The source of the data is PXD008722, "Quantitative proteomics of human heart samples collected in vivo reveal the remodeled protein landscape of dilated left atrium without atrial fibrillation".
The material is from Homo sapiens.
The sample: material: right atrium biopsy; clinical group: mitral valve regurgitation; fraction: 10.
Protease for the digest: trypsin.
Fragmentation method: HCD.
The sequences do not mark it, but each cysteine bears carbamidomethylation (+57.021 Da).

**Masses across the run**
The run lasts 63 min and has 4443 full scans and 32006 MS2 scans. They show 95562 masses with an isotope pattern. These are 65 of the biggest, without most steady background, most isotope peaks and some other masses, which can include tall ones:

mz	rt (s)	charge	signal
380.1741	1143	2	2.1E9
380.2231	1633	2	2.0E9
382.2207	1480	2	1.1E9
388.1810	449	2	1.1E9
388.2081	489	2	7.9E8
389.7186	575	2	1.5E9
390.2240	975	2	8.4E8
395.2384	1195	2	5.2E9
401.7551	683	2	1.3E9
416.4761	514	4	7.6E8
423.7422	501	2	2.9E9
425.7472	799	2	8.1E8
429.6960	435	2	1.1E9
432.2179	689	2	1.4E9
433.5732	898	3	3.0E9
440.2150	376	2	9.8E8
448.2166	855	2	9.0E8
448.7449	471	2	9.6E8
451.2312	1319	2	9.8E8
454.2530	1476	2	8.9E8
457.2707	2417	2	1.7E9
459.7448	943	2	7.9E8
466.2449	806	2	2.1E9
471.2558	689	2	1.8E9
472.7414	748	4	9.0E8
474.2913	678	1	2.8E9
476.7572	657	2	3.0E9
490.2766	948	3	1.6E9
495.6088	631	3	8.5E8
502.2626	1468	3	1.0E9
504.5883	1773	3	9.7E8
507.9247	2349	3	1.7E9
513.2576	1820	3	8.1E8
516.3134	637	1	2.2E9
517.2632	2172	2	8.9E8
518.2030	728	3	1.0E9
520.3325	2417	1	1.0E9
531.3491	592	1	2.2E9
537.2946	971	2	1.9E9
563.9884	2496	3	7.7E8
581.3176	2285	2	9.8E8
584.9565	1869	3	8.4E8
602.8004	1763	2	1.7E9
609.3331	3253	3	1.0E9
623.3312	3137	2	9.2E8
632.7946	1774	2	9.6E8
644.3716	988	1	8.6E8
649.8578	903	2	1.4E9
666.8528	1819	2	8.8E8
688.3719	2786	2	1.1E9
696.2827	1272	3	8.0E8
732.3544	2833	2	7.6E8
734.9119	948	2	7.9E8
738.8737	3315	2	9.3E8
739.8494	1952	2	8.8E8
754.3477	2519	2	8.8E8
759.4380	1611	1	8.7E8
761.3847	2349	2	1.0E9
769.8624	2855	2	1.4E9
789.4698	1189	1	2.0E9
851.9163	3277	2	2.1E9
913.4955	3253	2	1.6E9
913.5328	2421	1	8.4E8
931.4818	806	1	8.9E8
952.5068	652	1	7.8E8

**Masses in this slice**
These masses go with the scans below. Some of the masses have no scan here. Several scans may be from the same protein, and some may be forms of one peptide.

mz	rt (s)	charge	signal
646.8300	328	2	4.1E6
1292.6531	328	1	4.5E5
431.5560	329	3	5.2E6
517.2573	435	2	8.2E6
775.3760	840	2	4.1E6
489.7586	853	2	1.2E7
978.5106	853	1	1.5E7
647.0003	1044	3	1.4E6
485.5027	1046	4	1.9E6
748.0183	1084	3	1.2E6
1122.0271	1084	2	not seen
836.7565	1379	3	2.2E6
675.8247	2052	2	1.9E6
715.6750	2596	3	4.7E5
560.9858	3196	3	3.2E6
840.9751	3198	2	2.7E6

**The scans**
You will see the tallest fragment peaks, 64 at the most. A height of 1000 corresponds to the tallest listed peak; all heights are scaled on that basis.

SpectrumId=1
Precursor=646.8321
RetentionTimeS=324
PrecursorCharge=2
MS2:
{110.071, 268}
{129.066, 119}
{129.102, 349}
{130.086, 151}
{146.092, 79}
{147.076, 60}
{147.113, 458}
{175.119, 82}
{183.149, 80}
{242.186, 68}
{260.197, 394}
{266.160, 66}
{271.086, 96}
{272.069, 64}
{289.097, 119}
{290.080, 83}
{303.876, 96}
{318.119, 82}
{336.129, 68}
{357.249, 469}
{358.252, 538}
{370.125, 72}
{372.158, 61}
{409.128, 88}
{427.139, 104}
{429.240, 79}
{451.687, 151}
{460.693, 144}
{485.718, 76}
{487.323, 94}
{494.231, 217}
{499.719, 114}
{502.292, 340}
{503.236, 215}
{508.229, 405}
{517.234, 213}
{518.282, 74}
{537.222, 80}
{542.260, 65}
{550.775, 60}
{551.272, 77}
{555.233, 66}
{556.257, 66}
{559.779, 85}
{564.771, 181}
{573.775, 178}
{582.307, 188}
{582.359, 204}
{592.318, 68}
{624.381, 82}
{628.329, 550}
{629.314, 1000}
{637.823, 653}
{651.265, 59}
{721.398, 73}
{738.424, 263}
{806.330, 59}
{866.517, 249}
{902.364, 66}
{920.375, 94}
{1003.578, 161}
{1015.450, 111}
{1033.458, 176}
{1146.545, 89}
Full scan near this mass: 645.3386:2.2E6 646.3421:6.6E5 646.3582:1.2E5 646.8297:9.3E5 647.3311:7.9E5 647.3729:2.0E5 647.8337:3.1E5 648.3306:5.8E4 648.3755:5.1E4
Suggested sequence: ECHKNHNILK
Estimated confidence: almost certain
Competing matches: -
From: COX assembly mitochondrial protein 2 homolog (CMC2, Q9NRP2)
Marked peaks:
ion	m/z
Imm-H	110.071
y1-H2O	129.102
y1-NH3	130.086
y1	147.113
y2-H2O	242.186
y2	260.197
int HK	266.160
b2-H2O	272.069
b2	290.080
b3-H2O	409.128
b3	427.139
b7-H2O++	451.687
b7++	460.693
y4	487.323
y8++	502.292
b8-H2O++	508.229
b8++	517.234
b4-H2O	537.222
b4	555.233
b9-H2O++	564.771
b9++	573.775
y9++	582.307
y5	624.381
p-H2O++	637.823
b5-H2O	651.265
y6-NH3	721.398
y6	738.424
b6	806.330
y7	866.517
b7-H2O	902.364
b7	920.375
y8	1003.578
b8-H2O	1015.450
b8	1033.458
b9	1146.545

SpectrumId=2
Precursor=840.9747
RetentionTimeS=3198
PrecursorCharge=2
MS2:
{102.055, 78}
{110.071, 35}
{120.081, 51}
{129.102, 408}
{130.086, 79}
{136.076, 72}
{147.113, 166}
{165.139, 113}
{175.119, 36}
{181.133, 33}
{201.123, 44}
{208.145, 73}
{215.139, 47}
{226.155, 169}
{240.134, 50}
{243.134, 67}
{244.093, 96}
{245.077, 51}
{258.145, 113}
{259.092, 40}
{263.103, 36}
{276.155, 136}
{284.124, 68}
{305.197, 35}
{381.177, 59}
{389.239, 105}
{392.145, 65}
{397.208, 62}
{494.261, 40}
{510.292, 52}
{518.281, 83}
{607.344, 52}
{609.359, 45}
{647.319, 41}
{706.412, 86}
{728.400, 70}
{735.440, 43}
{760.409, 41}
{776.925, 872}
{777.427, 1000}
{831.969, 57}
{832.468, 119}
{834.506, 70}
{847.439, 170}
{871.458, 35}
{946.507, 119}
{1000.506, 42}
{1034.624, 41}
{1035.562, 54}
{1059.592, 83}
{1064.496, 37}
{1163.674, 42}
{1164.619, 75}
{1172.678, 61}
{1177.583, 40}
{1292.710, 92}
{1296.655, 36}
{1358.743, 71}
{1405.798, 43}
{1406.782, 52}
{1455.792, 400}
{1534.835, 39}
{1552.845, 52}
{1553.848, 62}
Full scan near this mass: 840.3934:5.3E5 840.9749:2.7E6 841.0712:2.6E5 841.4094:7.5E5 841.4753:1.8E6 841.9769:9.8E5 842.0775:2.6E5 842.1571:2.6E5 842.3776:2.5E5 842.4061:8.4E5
Suggested sequence: KPPGELLVSLEELEK
Estimated confidence: almost certain
Competing matches: -
From: Intermembrane lipid transfer protein VPS13A (VPS13A, Q96RL7)
Marked peaks:
ion	m/z
Imm-E	102.055
y1-H2O	129.102
y1-NH3	130.086
y1	147.113
int SL	201.123
b2-H2O	208.145
int EL-CO	215.139
b2	226.155
int EL	243.134
y2-H2O	258.145
int EE	259.092
y2	276.155
int PGE	284.124
b3-H2O	305.197
int PPGE	381.177
y3	389.239
int PGEL	397.208
int PPGEL	494.261
int PGELL	510.292
y4	518.281
int PPGELL	607.344
int PGELLV	609.359
y5	647.319
y13++	728.400
b7	735.440
y6	760.409
y14++	776.925
y14++ isotope	777.427
p-H2O++	831.969
p-NH3++	832.468
b8	834.506
y7	847.439
y8	946.507
b10	1034.624
y9	1059.592
b11	1163.674
y10	1172.678
b12	1292.710
y12	1358.743
b13	1405.798
y13	1455.792
b14	1534.835
y14	1552.845
y14 isotope	1553.848

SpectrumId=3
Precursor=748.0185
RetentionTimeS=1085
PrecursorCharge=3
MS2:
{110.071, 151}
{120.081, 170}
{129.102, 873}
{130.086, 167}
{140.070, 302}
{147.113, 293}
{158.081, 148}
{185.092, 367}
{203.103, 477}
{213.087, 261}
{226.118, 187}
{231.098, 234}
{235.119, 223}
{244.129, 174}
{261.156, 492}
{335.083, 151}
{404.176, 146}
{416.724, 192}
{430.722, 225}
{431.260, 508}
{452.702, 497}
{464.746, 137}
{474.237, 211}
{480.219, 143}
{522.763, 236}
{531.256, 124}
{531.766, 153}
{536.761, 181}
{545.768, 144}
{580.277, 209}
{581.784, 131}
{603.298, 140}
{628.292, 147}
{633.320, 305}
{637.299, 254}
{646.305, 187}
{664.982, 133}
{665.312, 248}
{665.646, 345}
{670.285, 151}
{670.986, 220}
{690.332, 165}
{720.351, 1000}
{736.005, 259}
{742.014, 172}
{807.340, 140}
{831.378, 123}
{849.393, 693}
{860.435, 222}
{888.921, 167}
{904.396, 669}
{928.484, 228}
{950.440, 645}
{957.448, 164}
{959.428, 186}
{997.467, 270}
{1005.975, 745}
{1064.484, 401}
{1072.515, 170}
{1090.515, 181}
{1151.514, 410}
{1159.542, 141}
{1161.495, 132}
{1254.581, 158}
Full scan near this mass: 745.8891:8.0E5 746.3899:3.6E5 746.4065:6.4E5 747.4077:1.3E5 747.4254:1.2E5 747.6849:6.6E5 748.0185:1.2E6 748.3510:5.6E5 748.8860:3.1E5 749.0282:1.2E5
Suggested sequence: ETPHRPSDGLSNTESSDGLNK selected as M+1
Estimated confidence: almost certain
Competing matches: -
From: Isoform T1 of Sestrin-1 (SESN1, Q9Y6P5-2)
Marked peaks:
ion	m/z
Imm-H	110.071
y1-H2O	129.102
y1-NH3	130.086
y1	147.113
int PS	185.092
a2	203.103
b2-H2O	213.087
b2	231.098
int PH	235.119
y2-NH3	244.129
y2	261.156
y4	431.260
b9-H2O++	480.219
b10-H2O++	536.761
b10++	545.768
b11-H2O++	580.277
b5-H2O	603.298
y6	633.320
b12-H2O++	637.299
b12++	646.305
y19+++	670.986
int PHRPSD	690.332
y7	720.351
p-NH3+++	742.014
y8-H2O	831.378
y8	849.393
y17++	888.921
y9	950.440
y18++	957.448
b9-H2O	959.428
y19-NH3++	997.467
y19++	1005.975
y10	1064.484
b10-H2O	1072.515
y11	1151.514
b11-H2O	1159.542

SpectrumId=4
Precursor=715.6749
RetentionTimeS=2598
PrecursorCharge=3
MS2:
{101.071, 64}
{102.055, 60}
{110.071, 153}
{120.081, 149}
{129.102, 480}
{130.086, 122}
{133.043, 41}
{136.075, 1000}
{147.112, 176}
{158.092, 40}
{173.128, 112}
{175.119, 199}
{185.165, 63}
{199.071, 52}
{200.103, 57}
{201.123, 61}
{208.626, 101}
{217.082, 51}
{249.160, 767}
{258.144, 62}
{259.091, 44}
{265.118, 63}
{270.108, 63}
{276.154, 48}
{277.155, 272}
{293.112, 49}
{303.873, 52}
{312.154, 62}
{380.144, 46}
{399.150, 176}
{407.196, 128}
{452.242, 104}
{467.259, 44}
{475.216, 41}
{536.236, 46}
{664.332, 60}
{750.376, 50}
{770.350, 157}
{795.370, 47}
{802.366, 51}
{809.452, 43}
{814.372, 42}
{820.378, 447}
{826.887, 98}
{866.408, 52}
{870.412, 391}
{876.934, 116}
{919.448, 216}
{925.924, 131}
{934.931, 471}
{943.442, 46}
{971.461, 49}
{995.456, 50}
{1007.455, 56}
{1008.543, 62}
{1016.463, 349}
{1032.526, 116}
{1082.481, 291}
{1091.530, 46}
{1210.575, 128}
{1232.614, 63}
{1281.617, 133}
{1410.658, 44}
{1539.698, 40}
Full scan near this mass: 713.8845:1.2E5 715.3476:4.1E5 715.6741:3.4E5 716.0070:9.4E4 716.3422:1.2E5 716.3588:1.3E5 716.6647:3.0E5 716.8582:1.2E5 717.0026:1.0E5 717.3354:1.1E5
Suggested sequence: IYESIEEAKSEAMKEMEK
Estimated confidence: almost certain
Competing matches: -
From: Rho-associated protein kinase 2 (ROCK2, O75116)
Marked peaks:
ion	m/z
Imm-E	102.055
y1-H2O	129.102
y1-NH3	130.086
Imm-Y	136.075
y1	147.112
int SI-CO	173.128
int ES-H2O	199.071
int SI	201.123
int ES	217.082
a2	249.160
y2-H2O	258.144
int EE	259.091
int YE-CO	265.118
y2	276.154
b2	277.155
int YE	293.112
int YES	380.144
y3	407.196
b4-H2O	475.216
y4	536.236
y5	664.332
y13++	770.350
y6	795.370
y14++	826.887
y7	866.408
y15++	870.412
y16-H2O++	925.924
y16++	934.931
y8	995.456
y17-H2O++	1007.455
y17++	1016.463
y9	1082.481
y10	1210.575
y11	1281.617
y12	1410.658
y13	1539.698

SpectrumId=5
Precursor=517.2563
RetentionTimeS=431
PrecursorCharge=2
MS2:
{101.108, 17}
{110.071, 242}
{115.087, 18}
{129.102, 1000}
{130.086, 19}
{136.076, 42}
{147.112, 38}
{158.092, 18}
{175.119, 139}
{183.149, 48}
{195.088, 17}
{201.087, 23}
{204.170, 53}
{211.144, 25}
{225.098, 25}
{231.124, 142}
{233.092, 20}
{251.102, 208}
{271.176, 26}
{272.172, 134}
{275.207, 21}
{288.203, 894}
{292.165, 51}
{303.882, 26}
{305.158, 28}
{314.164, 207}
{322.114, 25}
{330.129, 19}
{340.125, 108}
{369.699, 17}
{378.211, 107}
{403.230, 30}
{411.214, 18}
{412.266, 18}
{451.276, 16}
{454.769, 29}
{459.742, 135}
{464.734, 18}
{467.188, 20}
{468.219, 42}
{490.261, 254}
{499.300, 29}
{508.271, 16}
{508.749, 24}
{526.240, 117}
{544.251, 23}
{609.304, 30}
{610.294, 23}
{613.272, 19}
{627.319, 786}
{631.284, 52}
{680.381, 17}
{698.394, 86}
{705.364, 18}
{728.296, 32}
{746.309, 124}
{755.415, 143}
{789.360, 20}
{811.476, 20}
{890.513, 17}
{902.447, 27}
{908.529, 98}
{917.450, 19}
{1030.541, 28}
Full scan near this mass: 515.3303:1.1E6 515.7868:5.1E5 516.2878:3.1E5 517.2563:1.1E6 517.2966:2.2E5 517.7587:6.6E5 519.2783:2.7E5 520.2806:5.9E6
Suggested sequence: DYKHSDLR
Estimated confidence: almost certain
Competing matches: -
From: Adenylyl cyclase-associated protein 2 (CAP2, P40123)
Marked peaks:
ion	m/z
Imm-K	101.108
Imm-H	110.071
Imm-Y	136.076
y1-NH3	158.092
y1	175.119
int HS	225.098
a2	251.102
y2-NH3	271.176
y2	288.203
int YK	292.165
y5-H2O++	305.158
y5++	314.164
int HSD-H2O	322.114
int HSD	340.125
y6-NH3++	369.699
y6++	378.211
y3	403.230
y7++	459.742
int KHSD	468.219
y4	490.261
b4-H2O	526.240
b4	544.251
y5-H2O	609.304
y5-NH3	610.294
b5-H2O	613.272
y5	627.319
b5	631.284
b6-H2O	728.296
b6	746.309
y6	755.415

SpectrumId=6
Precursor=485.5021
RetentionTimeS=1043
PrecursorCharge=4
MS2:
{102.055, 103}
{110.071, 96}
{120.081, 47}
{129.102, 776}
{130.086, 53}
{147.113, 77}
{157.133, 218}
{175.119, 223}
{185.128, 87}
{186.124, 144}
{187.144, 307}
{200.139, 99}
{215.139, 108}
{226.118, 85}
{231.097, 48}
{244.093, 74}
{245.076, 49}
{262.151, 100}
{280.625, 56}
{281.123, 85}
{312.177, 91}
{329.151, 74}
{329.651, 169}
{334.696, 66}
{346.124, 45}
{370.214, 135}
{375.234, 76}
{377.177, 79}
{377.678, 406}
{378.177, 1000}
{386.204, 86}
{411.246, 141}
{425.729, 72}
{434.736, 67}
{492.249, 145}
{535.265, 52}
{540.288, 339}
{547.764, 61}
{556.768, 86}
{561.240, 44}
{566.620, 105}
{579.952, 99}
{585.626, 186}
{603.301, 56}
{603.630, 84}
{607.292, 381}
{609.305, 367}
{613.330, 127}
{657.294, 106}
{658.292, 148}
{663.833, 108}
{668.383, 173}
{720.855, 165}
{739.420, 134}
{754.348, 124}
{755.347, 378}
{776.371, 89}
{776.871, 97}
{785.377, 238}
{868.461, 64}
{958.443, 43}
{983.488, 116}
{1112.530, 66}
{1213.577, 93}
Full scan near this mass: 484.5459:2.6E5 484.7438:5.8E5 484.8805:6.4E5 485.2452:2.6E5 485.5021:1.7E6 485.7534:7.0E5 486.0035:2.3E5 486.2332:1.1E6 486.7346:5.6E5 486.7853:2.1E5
Suggested sequence: LAGKENITEDEAKEVHR
Estimated confidence: almost certain
Competing matches: -
From: BRO1 domain-containing protein BROX (BROX, Q5VW32)
Marked peaks:
ion	m/z
Imm-E	102.055
Imm-H	110.071
a2	157.133
y1	175.119
b2	185.128
int GK	186.124
int IT-CO	187.144
int AK	200.139
int IT	215.139
int TE	231.097
int EN	244.093
int ED	245.076
y2	312.177
y5++	334.696
int TED	346.124
y6++	370.214
int AGKE	386.204
y3	411.246
y7-H2O++	425.729
y7++	434.736
y8++	492.249
y4	540.288
y9-H2O++	547.764
y9++	556.768
y14+++	566.620
y15+++	585.626
y10++	607.292
y16+++	609.305
b6	613.330
y11++	663.833
y5	668.383
y12++	720.855
y6	739.420
y13-H2O++	776.371
y13-NH3++	776.871
y13++	785.377
y7	868.461
y8	983.488
y9	1112.530
y10	1213.577

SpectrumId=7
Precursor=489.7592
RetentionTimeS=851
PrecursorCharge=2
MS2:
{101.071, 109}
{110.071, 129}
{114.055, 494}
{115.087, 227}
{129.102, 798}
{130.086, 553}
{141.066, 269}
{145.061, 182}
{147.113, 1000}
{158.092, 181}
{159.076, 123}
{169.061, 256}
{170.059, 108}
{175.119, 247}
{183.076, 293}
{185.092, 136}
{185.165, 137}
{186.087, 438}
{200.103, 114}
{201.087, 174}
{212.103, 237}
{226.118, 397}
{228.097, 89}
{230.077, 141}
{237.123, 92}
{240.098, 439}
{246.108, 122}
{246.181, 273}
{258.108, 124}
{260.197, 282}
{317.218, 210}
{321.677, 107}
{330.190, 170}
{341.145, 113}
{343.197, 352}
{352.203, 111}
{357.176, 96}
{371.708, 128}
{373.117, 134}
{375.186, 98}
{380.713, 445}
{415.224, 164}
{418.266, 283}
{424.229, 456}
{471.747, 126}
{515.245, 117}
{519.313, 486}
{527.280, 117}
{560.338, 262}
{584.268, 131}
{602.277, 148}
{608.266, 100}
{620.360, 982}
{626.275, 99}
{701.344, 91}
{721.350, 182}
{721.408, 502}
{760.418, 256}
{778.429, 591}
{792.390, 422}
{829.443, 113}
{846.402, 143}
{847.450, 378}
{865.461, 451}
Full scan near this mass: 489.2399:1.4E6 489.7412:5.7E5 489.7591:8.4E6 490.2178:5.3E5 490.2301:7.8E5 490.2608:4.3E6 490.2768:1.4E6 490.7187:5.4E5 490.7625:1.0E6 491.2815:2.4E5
Suggested sequence: [Acetyl]-ASGTTTTAVK
Estimated confidence: almost certain
Competing matches: -
From: S-methyl-5'-thioadenosine phosphorylase (MTAP, Q13126)
Marked peaks:
ion	m/z
b1	114.055
y1-H2O	129.102
y1-NH3	130.086
int GT-H2O	141.066
int SG	145.061
y1	147.113
int GT	159.076
b2-H2O	183.076
b2	201.087
int SGT-H2O	228.097
b3-H2O	240.098
int SGT	246.108
y2	246.181
b3	258.108
y3	317.218
b4-H2O	341.145
y7-H2O++	352.203
int TTTA	375.186
y8-H2O++	380.713
y4	418.266
y9-H2O++	424.229
y5	519.313
y6	620.360
y7	721.408
y8-H2O	760.418
y8	778.429
y9-H2O	847.450
y9	865.461

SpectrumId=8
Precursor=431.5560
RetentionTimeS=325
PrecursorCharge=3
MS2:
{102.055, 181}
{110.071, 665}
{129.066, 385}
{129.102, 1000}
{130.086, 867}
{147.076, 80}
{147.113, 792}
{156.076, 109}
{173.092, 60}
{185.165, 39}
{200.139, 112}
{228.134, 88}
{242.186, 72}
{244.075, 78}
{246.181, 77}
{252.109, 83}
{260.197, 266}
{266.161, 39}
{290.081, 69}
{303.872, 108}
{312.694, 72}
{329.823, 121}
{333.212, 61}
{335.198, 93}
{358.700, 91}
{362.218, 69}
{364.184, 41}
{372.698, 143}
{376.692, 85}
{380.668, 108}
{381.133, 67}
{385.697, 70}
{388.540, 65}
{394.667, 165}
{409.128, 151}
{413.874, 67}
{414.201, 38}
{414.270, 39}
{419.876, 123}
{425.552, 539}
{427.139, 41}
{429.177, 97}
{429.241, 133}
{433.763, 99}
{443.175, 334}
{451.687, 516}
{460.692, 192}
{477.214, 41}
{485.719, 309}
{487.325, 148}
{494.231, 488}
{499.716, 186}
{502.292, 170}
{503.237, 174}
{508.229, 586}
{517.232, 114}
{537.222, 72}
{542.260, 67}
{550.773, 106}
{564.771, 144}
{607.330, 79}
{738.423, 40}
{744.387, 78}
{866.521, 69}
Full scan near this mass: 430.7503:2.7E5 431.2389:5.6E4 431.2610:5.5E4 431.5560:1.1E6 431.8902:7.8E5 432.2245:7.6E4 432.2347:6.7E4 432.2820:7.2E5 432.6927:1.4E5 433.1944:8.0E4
Same neutral mass as scan 1, at another charge and at about the same time. Shared peaks include scan 1's b7++, b8++, y1, y2, y4, y6, y7 and y8++.
Suggested sequence: ECHKNHNILK
Estimated confidence: almost certain
Competing matches: -
From: COX assembly mitochondrial protein 2 homolog (CMC2, Q9NRP2)
Marked peaks:
ion	m/z
a1	102.055
Imm-H	110.071
y1-H2O	129.102
y1-NH3	130.086
y1	147.113
int NI-CO	200.139
int NI	228.134
y2-H2O	242.186
int NH	252.109
y2	260.197
int HK	266.161
b2	290.081
y5++	312.694
y8+++	335.198
y9+++	388.540
b6-H2O++	394.667
b3-H2O	409.128
p-H2O+++	425.552
b3	427.139
y7++	433.763
b7-H2O++	451.687
b7++	460.692
y4	487.325
y8++	502.292
b8-H2O++	508.229
b8++	517.232
b4-H2O	537.222
b9-H2O++	564.771
y6	738.423
y7	866.521

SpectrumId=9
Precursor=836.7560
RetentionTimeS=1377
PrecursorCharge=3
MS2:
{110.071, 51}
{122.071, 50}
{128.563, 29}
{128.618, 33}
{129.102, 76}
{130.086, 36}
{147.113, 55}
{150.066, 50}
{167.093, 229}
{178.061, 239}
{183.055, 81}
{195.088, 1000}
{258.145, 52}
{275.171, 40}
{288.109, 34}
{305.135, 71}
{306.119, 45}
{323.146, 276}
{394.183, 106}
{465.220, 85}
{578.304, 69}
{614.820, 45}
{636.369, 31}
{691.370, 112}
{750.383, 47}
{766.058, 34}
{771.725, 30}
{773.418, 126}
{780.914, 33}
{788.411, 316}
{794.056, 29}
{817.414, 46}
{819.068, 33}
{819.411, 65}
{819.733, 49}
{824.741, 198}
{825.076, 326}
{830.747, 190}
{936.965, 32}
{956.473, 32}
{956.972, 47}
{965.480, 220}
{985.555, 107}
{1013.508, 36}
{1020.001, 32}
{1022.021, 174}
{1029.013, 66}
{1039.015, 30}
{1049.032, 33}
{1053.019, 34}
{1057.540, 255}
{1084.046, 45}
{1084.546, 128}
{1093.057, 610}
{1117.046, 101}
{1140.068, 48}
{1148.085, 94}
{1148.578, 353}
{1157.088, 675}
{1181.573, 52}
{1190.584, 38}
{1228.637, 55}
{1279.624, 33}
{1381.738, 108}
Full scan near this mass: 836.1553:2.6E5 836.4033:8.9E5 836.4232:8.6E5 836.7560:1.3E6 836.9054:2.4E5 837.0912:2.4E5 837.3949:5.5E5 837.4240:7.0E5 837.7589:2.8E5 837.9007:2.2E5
Suggested sequence: GHQAALGLMERDQDRGQQLQQK selected as M+1
Estimated confidence: almost certain
Competing matches: -
From: Secernin-2 (SCRN2, Q96FV2)
Marked peaks:
ion	m/z
Imm-H	110.071
y1-H2O	129.102
y1-NH3	130.086
y1	147.113
a2	167.093
b2	195.088
y2-NH3	258.145
y2	275.171
b3-H2O	305.135
b3-NH3	306.119
b3	323.146
b4	394.183
b5	465.220
b6	578.304
y10++	614.820
y12++	750.383
y20+++	771.725
y21+++	817.414
p-NH3+++	830.747
y15++	936.965
y16-H2O++	956.473
y16-NH3++	956.972
y16++	965.480
y8	985.555
y17-NH3++	1013.508
y17++	1022.021
y18-NH3++	1049.032
b19++	1053.019
y18++	1057.540
y19-H2O++	1084.046
y19-NH3++	1084.546
y19++	1093.057
b20++	1117.046
y20-H2O++	1148.085
y20-NH3++	1148.578
y20++	1157.088
y10	1228.637
b12	1279.624

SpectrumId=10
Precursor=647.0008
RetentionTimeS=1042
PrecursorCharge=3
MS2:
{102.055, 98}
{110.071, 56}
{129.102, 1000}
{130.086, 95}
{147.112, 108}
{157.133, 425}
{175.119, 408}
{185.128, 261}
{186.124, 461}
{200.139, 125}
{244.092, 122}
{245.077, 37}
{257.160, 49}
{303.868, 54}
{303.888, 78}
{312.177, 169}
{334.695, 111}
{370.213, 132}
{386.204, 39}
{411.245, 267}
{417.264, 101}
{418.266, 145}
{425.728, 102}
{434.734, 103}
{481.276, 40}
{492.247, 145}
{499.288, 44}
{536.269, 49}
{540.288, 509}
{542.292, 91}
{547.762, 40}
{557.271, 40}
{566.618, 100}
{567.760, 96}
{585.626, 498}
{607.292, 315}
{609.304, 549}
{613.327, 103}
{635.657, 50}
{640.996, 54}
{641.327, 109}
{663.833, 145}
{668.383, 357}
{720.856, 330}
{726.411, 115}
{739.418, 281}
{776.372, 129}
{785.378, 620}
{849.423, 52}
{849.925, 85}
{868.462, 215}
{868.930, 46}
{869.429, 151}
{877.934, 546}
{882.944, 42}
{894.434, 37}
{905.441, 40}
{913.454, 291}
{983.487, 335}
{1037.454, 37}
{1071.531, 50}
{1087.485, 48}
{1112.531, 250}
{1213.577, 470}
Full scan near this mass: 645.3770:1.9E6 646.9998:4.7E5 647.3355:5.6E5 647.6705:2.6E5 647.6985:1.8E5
Same neutral mass as scan 6, in a different charge state and at about the same time. Shared peaks include scan 6's y10, y10++, y11++, y12++, y13++, y14+++, y15+++ and y16+++.
Suggested sequence: LAGKENITEDEAKEVHR
Estimated confidence: almost certain
Competing matches: -
From: BRO1 domain-containing protein BROX (BROX, Q5VW32)
Marked peaks:
ion	m/z
Imm-E	102.055
Imm-H	110.071
a2	157.133
y1	175.119
b2	185.128
int GK	186.124
int AK	200.139
int EN	244.092
int ED	245.077
int AGK	257.160
y2	312.177
y5++	334.695
y6++	370.213
int AGKE	386.204
y3	411.245
y7-H2O++	425.728
y7++	434.734
b5-H2O	481.276
y8++	492.247
b5	499.288
b10++	536.269
y4	540.288
y9-H2O++	547.762
y14+++	566.618
y15+++	585.626
y10++	607.292
y16+++	609.304
b6	613.327
p-H2O+++	640.996
p-NH3+++	641.327
y11++	663.833
y5	668.383
y12++	720.856
b7	726.411
y6	739.418
y13-H2O++	776.372
y13++	785.378
y14++	849.423
y14++ isotope	849.925
y7	868.462
y15-H2O++	868.930
y15-NH3++	869.429
y15++	877.934
b16++	882.944
y16++	913.454
y8	983.487
b10	1071.531
y9	1112.531
y10	1213.577

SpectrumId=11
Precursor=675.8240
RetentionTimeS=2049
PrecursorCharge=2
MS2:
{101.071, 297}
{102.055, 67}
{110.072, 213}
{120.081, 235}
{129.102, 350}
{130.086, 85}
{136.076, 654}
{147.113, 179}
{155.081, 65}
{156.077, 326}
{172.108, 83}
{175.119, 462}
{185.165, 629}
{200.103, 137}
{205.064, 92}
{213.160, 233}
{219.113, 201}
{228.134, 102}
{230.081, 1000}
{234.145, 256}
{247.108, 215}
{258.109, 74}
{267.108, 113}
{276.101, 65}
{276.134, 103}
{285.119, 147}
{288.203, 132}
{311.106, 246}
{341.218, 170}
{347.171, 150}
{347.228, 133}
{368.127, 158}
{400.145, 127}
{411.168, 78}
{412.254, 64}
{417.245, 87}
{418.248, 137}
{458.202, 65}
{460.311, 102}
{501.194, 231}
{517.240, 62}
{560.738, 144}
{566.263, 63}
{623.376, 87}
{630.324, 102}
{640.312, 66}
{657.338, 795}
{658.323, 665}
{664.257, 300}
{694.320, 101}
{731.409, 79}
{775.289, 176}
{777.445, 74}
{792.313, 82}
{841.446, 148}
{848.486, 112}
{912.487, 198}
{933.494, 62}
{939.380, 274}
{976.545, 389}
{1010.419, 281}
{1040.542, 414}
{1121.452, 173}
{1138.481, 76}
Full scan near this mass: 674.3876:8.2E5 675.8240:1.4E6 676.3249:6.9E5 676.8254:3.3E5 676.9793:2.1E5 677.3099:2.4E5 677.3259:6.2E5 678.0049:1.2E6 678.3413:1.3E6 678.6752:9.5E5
Suggested sequence: YM[Oxidation]GAAAM[Oxidation]YLISK
Estimated confidence: almost certain
Competing matches: -
From: Prostaglandin E synthase 2 (PTGES2, Q9H7Z7)
Marked peaks:
ion	m/z
y1-H2O	129.102
y1-NH3	130.086
Imm-Y	136.076
y1	147.113
int GAA	200.103
y2	234.145
b2-CH4SO	247.108
int M[Oxidation]GA	276.101
b2	311.106
y3	347.228
b3	368.127
y4	460.311
b6-CH4SO	517.240
y5	623.376
y7-CH4SO	777.445
y7	841.446
y8-CH4SO	848.486
y8	912.487
y10-CH4SO	976.545
y10	1040.542

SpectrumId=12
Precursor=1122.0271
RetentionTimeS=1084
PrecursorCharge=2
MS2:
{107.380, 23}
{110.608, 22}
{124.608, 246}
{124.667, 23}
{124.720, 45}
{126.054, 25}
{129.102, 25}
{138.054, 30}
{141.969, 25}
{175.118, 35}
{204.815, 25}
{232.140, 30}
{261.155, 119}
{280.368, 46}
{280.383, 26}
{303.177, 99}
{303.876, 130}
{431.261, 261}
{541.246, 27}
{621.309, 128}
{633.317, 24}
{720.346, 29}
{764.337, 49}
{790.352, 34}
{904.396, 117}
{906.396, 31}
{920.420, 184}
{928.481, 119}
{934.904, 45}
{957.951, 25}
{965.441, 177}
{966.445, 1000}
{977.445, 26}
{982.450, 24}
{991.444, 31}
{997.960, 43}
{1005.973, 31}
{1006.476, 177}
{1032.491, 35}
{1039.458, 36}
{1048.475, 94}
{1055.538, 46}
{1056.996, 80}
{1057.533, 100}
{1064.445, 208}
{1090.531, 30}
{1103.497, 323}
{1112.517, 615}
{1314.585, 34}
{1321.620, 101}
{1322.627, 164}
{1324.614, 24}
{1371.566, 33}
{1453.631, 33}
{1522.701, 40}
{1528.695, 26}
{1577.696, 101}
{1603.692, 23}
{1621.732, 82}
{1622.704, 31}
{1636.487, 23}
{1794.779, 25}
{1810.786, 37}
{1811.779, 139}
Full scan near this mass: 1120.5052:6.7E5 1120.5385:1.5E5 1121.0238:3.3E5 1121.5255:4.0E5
Suggested sequence: ETPHRPSDGLSN[Deamidated]TESSDGLNK selected as M+1
Estimated confidence: more likely than not
Competing matches: ETPHRPSDGLSNTESSDGLNK selected as M+2 (less likely)
The extra dalton could be deamidation or an isotope peak.
From: Isoform T1 of Sestrin-1 (SESN1, Q9Y6P5-2)
Marked peaks, assuming the first:
ion	m/z
y1-H2O	129.102
y2	261.155
y4	431.261
b5	621.309
y6	633.317
y7	720.346
b17++	906.396
b8	920.420
b18++	934.904
y18++	957.951
b9	977.445
b19-H2O++	982.450
b19++	991.444
y19-NH3++	997.960
y19++	1006.476
b20-H2O++	1039.458
b20++	1048.475
y20++	1056.996
b10	1090.531
p-H2O++	1112.517
y13	1322.627
b14	1522.701
y16-H2O	1603.692
y16	1621.732
b17	1811.779

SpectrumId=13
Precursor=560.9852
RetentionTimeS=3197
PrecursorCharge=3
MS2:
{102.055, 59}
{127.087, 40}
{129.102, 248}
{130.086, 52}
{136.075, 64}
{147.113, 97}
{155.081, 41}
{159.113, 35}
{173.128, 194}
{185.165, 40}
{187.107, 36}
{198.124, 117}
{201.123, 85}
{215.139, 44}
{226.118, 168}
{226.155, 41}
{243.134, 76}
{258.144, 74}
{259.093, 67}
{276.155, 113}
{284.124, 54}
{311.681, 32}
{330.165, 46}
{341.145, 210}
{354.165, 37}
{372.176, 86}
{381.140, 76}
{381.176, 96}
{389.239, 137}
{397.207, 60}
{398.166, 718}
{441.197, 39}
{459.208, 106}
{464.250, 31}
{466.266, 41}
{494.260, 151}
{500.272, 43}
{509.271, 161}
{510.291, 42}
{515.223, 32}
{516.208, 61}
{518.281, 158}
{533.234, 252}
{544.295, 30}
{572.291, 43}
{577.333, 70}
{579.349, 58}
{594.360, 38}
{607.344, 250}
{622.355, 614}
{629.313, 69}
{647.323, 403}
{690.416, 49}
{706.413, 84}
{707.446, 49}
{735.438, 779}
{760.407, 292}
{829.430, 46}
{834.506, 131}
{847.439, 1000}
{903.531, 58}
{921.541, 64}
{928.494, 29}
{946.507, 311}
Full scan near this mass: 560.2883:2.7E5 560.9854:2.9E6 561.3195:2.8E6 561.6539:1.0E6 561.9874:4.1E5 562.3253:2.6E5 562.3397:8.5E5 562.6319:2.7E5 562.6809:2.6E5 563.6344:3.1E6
The same neutral mass as scan 2, at another charge and at about the same time. Recurring here: that scan's y1, y2, y3, y4, y5, y6, y7 and y8.
Suggested sequence: KPPGELLVSLEELEK
Estimated confidence: almost certain
Competing matches: -
From: Intermembrane lipid transfer protein VPS13A (VPS13A, Q96RL7)
Marked peaks:
ion	m/z
Imm-E	102.055
int PG-CO	127.087
y1-H2O	129.102
y1-NH3	130.086
y1	147.113
int PG	155.081
int VS-CO	159.113
int SL-CO	173.128
int VS	187.107
int SL	201.123
int EL-CO	215.139
b2	226.155
int EL	243.134
y2-H2O	258.144
int EE	259.093
y2	276.155
int PGE	284.124
b6++	311.681
int SLE	330.165
int LEE-H2O	354.165
int LEE	372.176
int PPGE	381.176
y3	389.239
int PGEL	397.207
int SLEE	459.208
int PPGEL	494.260
y4-H2O	500.272
b5	509.271
int PGELL	510.291
y4	518.281
a6	594.360
int PPGELL	607.344
b6	622.355
y5-H2O	629.313
y5	647.323
a7	707.446
b7	735.438
y6	760.407
y7-H2O	829.430
b8	834.506
y7	847.439
b9-H2O	903.531
b9	921.541
y8-H2O	928.494
y8	946.507

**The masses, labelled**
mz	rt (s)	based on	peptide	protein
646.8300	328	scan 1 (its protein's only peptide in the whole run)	ECHKNHNILK	CMC2 (rests on one peptide)
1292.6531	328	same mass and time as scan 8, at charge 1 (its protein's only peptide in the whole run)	ECHKNHNILK	CMC2 (rests on one peptide)
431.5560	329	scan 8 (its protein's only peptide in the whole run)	ECHKNHNILK	CMC2 (rests on one peptide)
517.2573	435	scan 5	DYKHSDLR	CAP2
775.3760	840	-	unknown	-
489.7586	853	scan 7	[Acetyl]-ASGTTTTAVK	MTAP
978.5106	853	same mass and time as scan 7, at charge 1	[Acetyl]-ASGTTTTAVK	MTAP
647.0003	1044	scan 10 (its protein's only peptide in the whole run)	LAGKENITEDEAKEVHR	BROX (rests on one peptide)
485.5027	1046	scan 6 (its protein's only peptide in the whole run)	LAGKENITEDEAKEVHR	BROX (rests on one peptide)
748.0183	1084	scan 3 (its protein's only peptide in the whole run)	ETPHRPSDGLSNTESSDGLNK selected as M+1	SESN1 (rests on one peptide)
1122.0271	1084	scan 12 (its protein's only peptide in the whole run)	ETPHRPSDGLSN[Deamidated]TESSDGLNK selected as M+1 (uncertain)	SESN1 (rests on one peptide)
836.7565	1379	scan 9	GHQAALGLMERDQDRGQQLQQK selected as M+1	SCRN2
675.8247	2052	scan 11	YM[Oxidation]GAAAM[Oxidation]YLISK	PTGES2
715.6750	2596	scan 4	IYESIEEAKSEAMKEMEK	ROCK2
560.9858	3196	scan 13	KPPGELLVSLEELEK	VPS13A
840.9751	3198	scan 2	KPPGELLVSLEELEK	VPS13A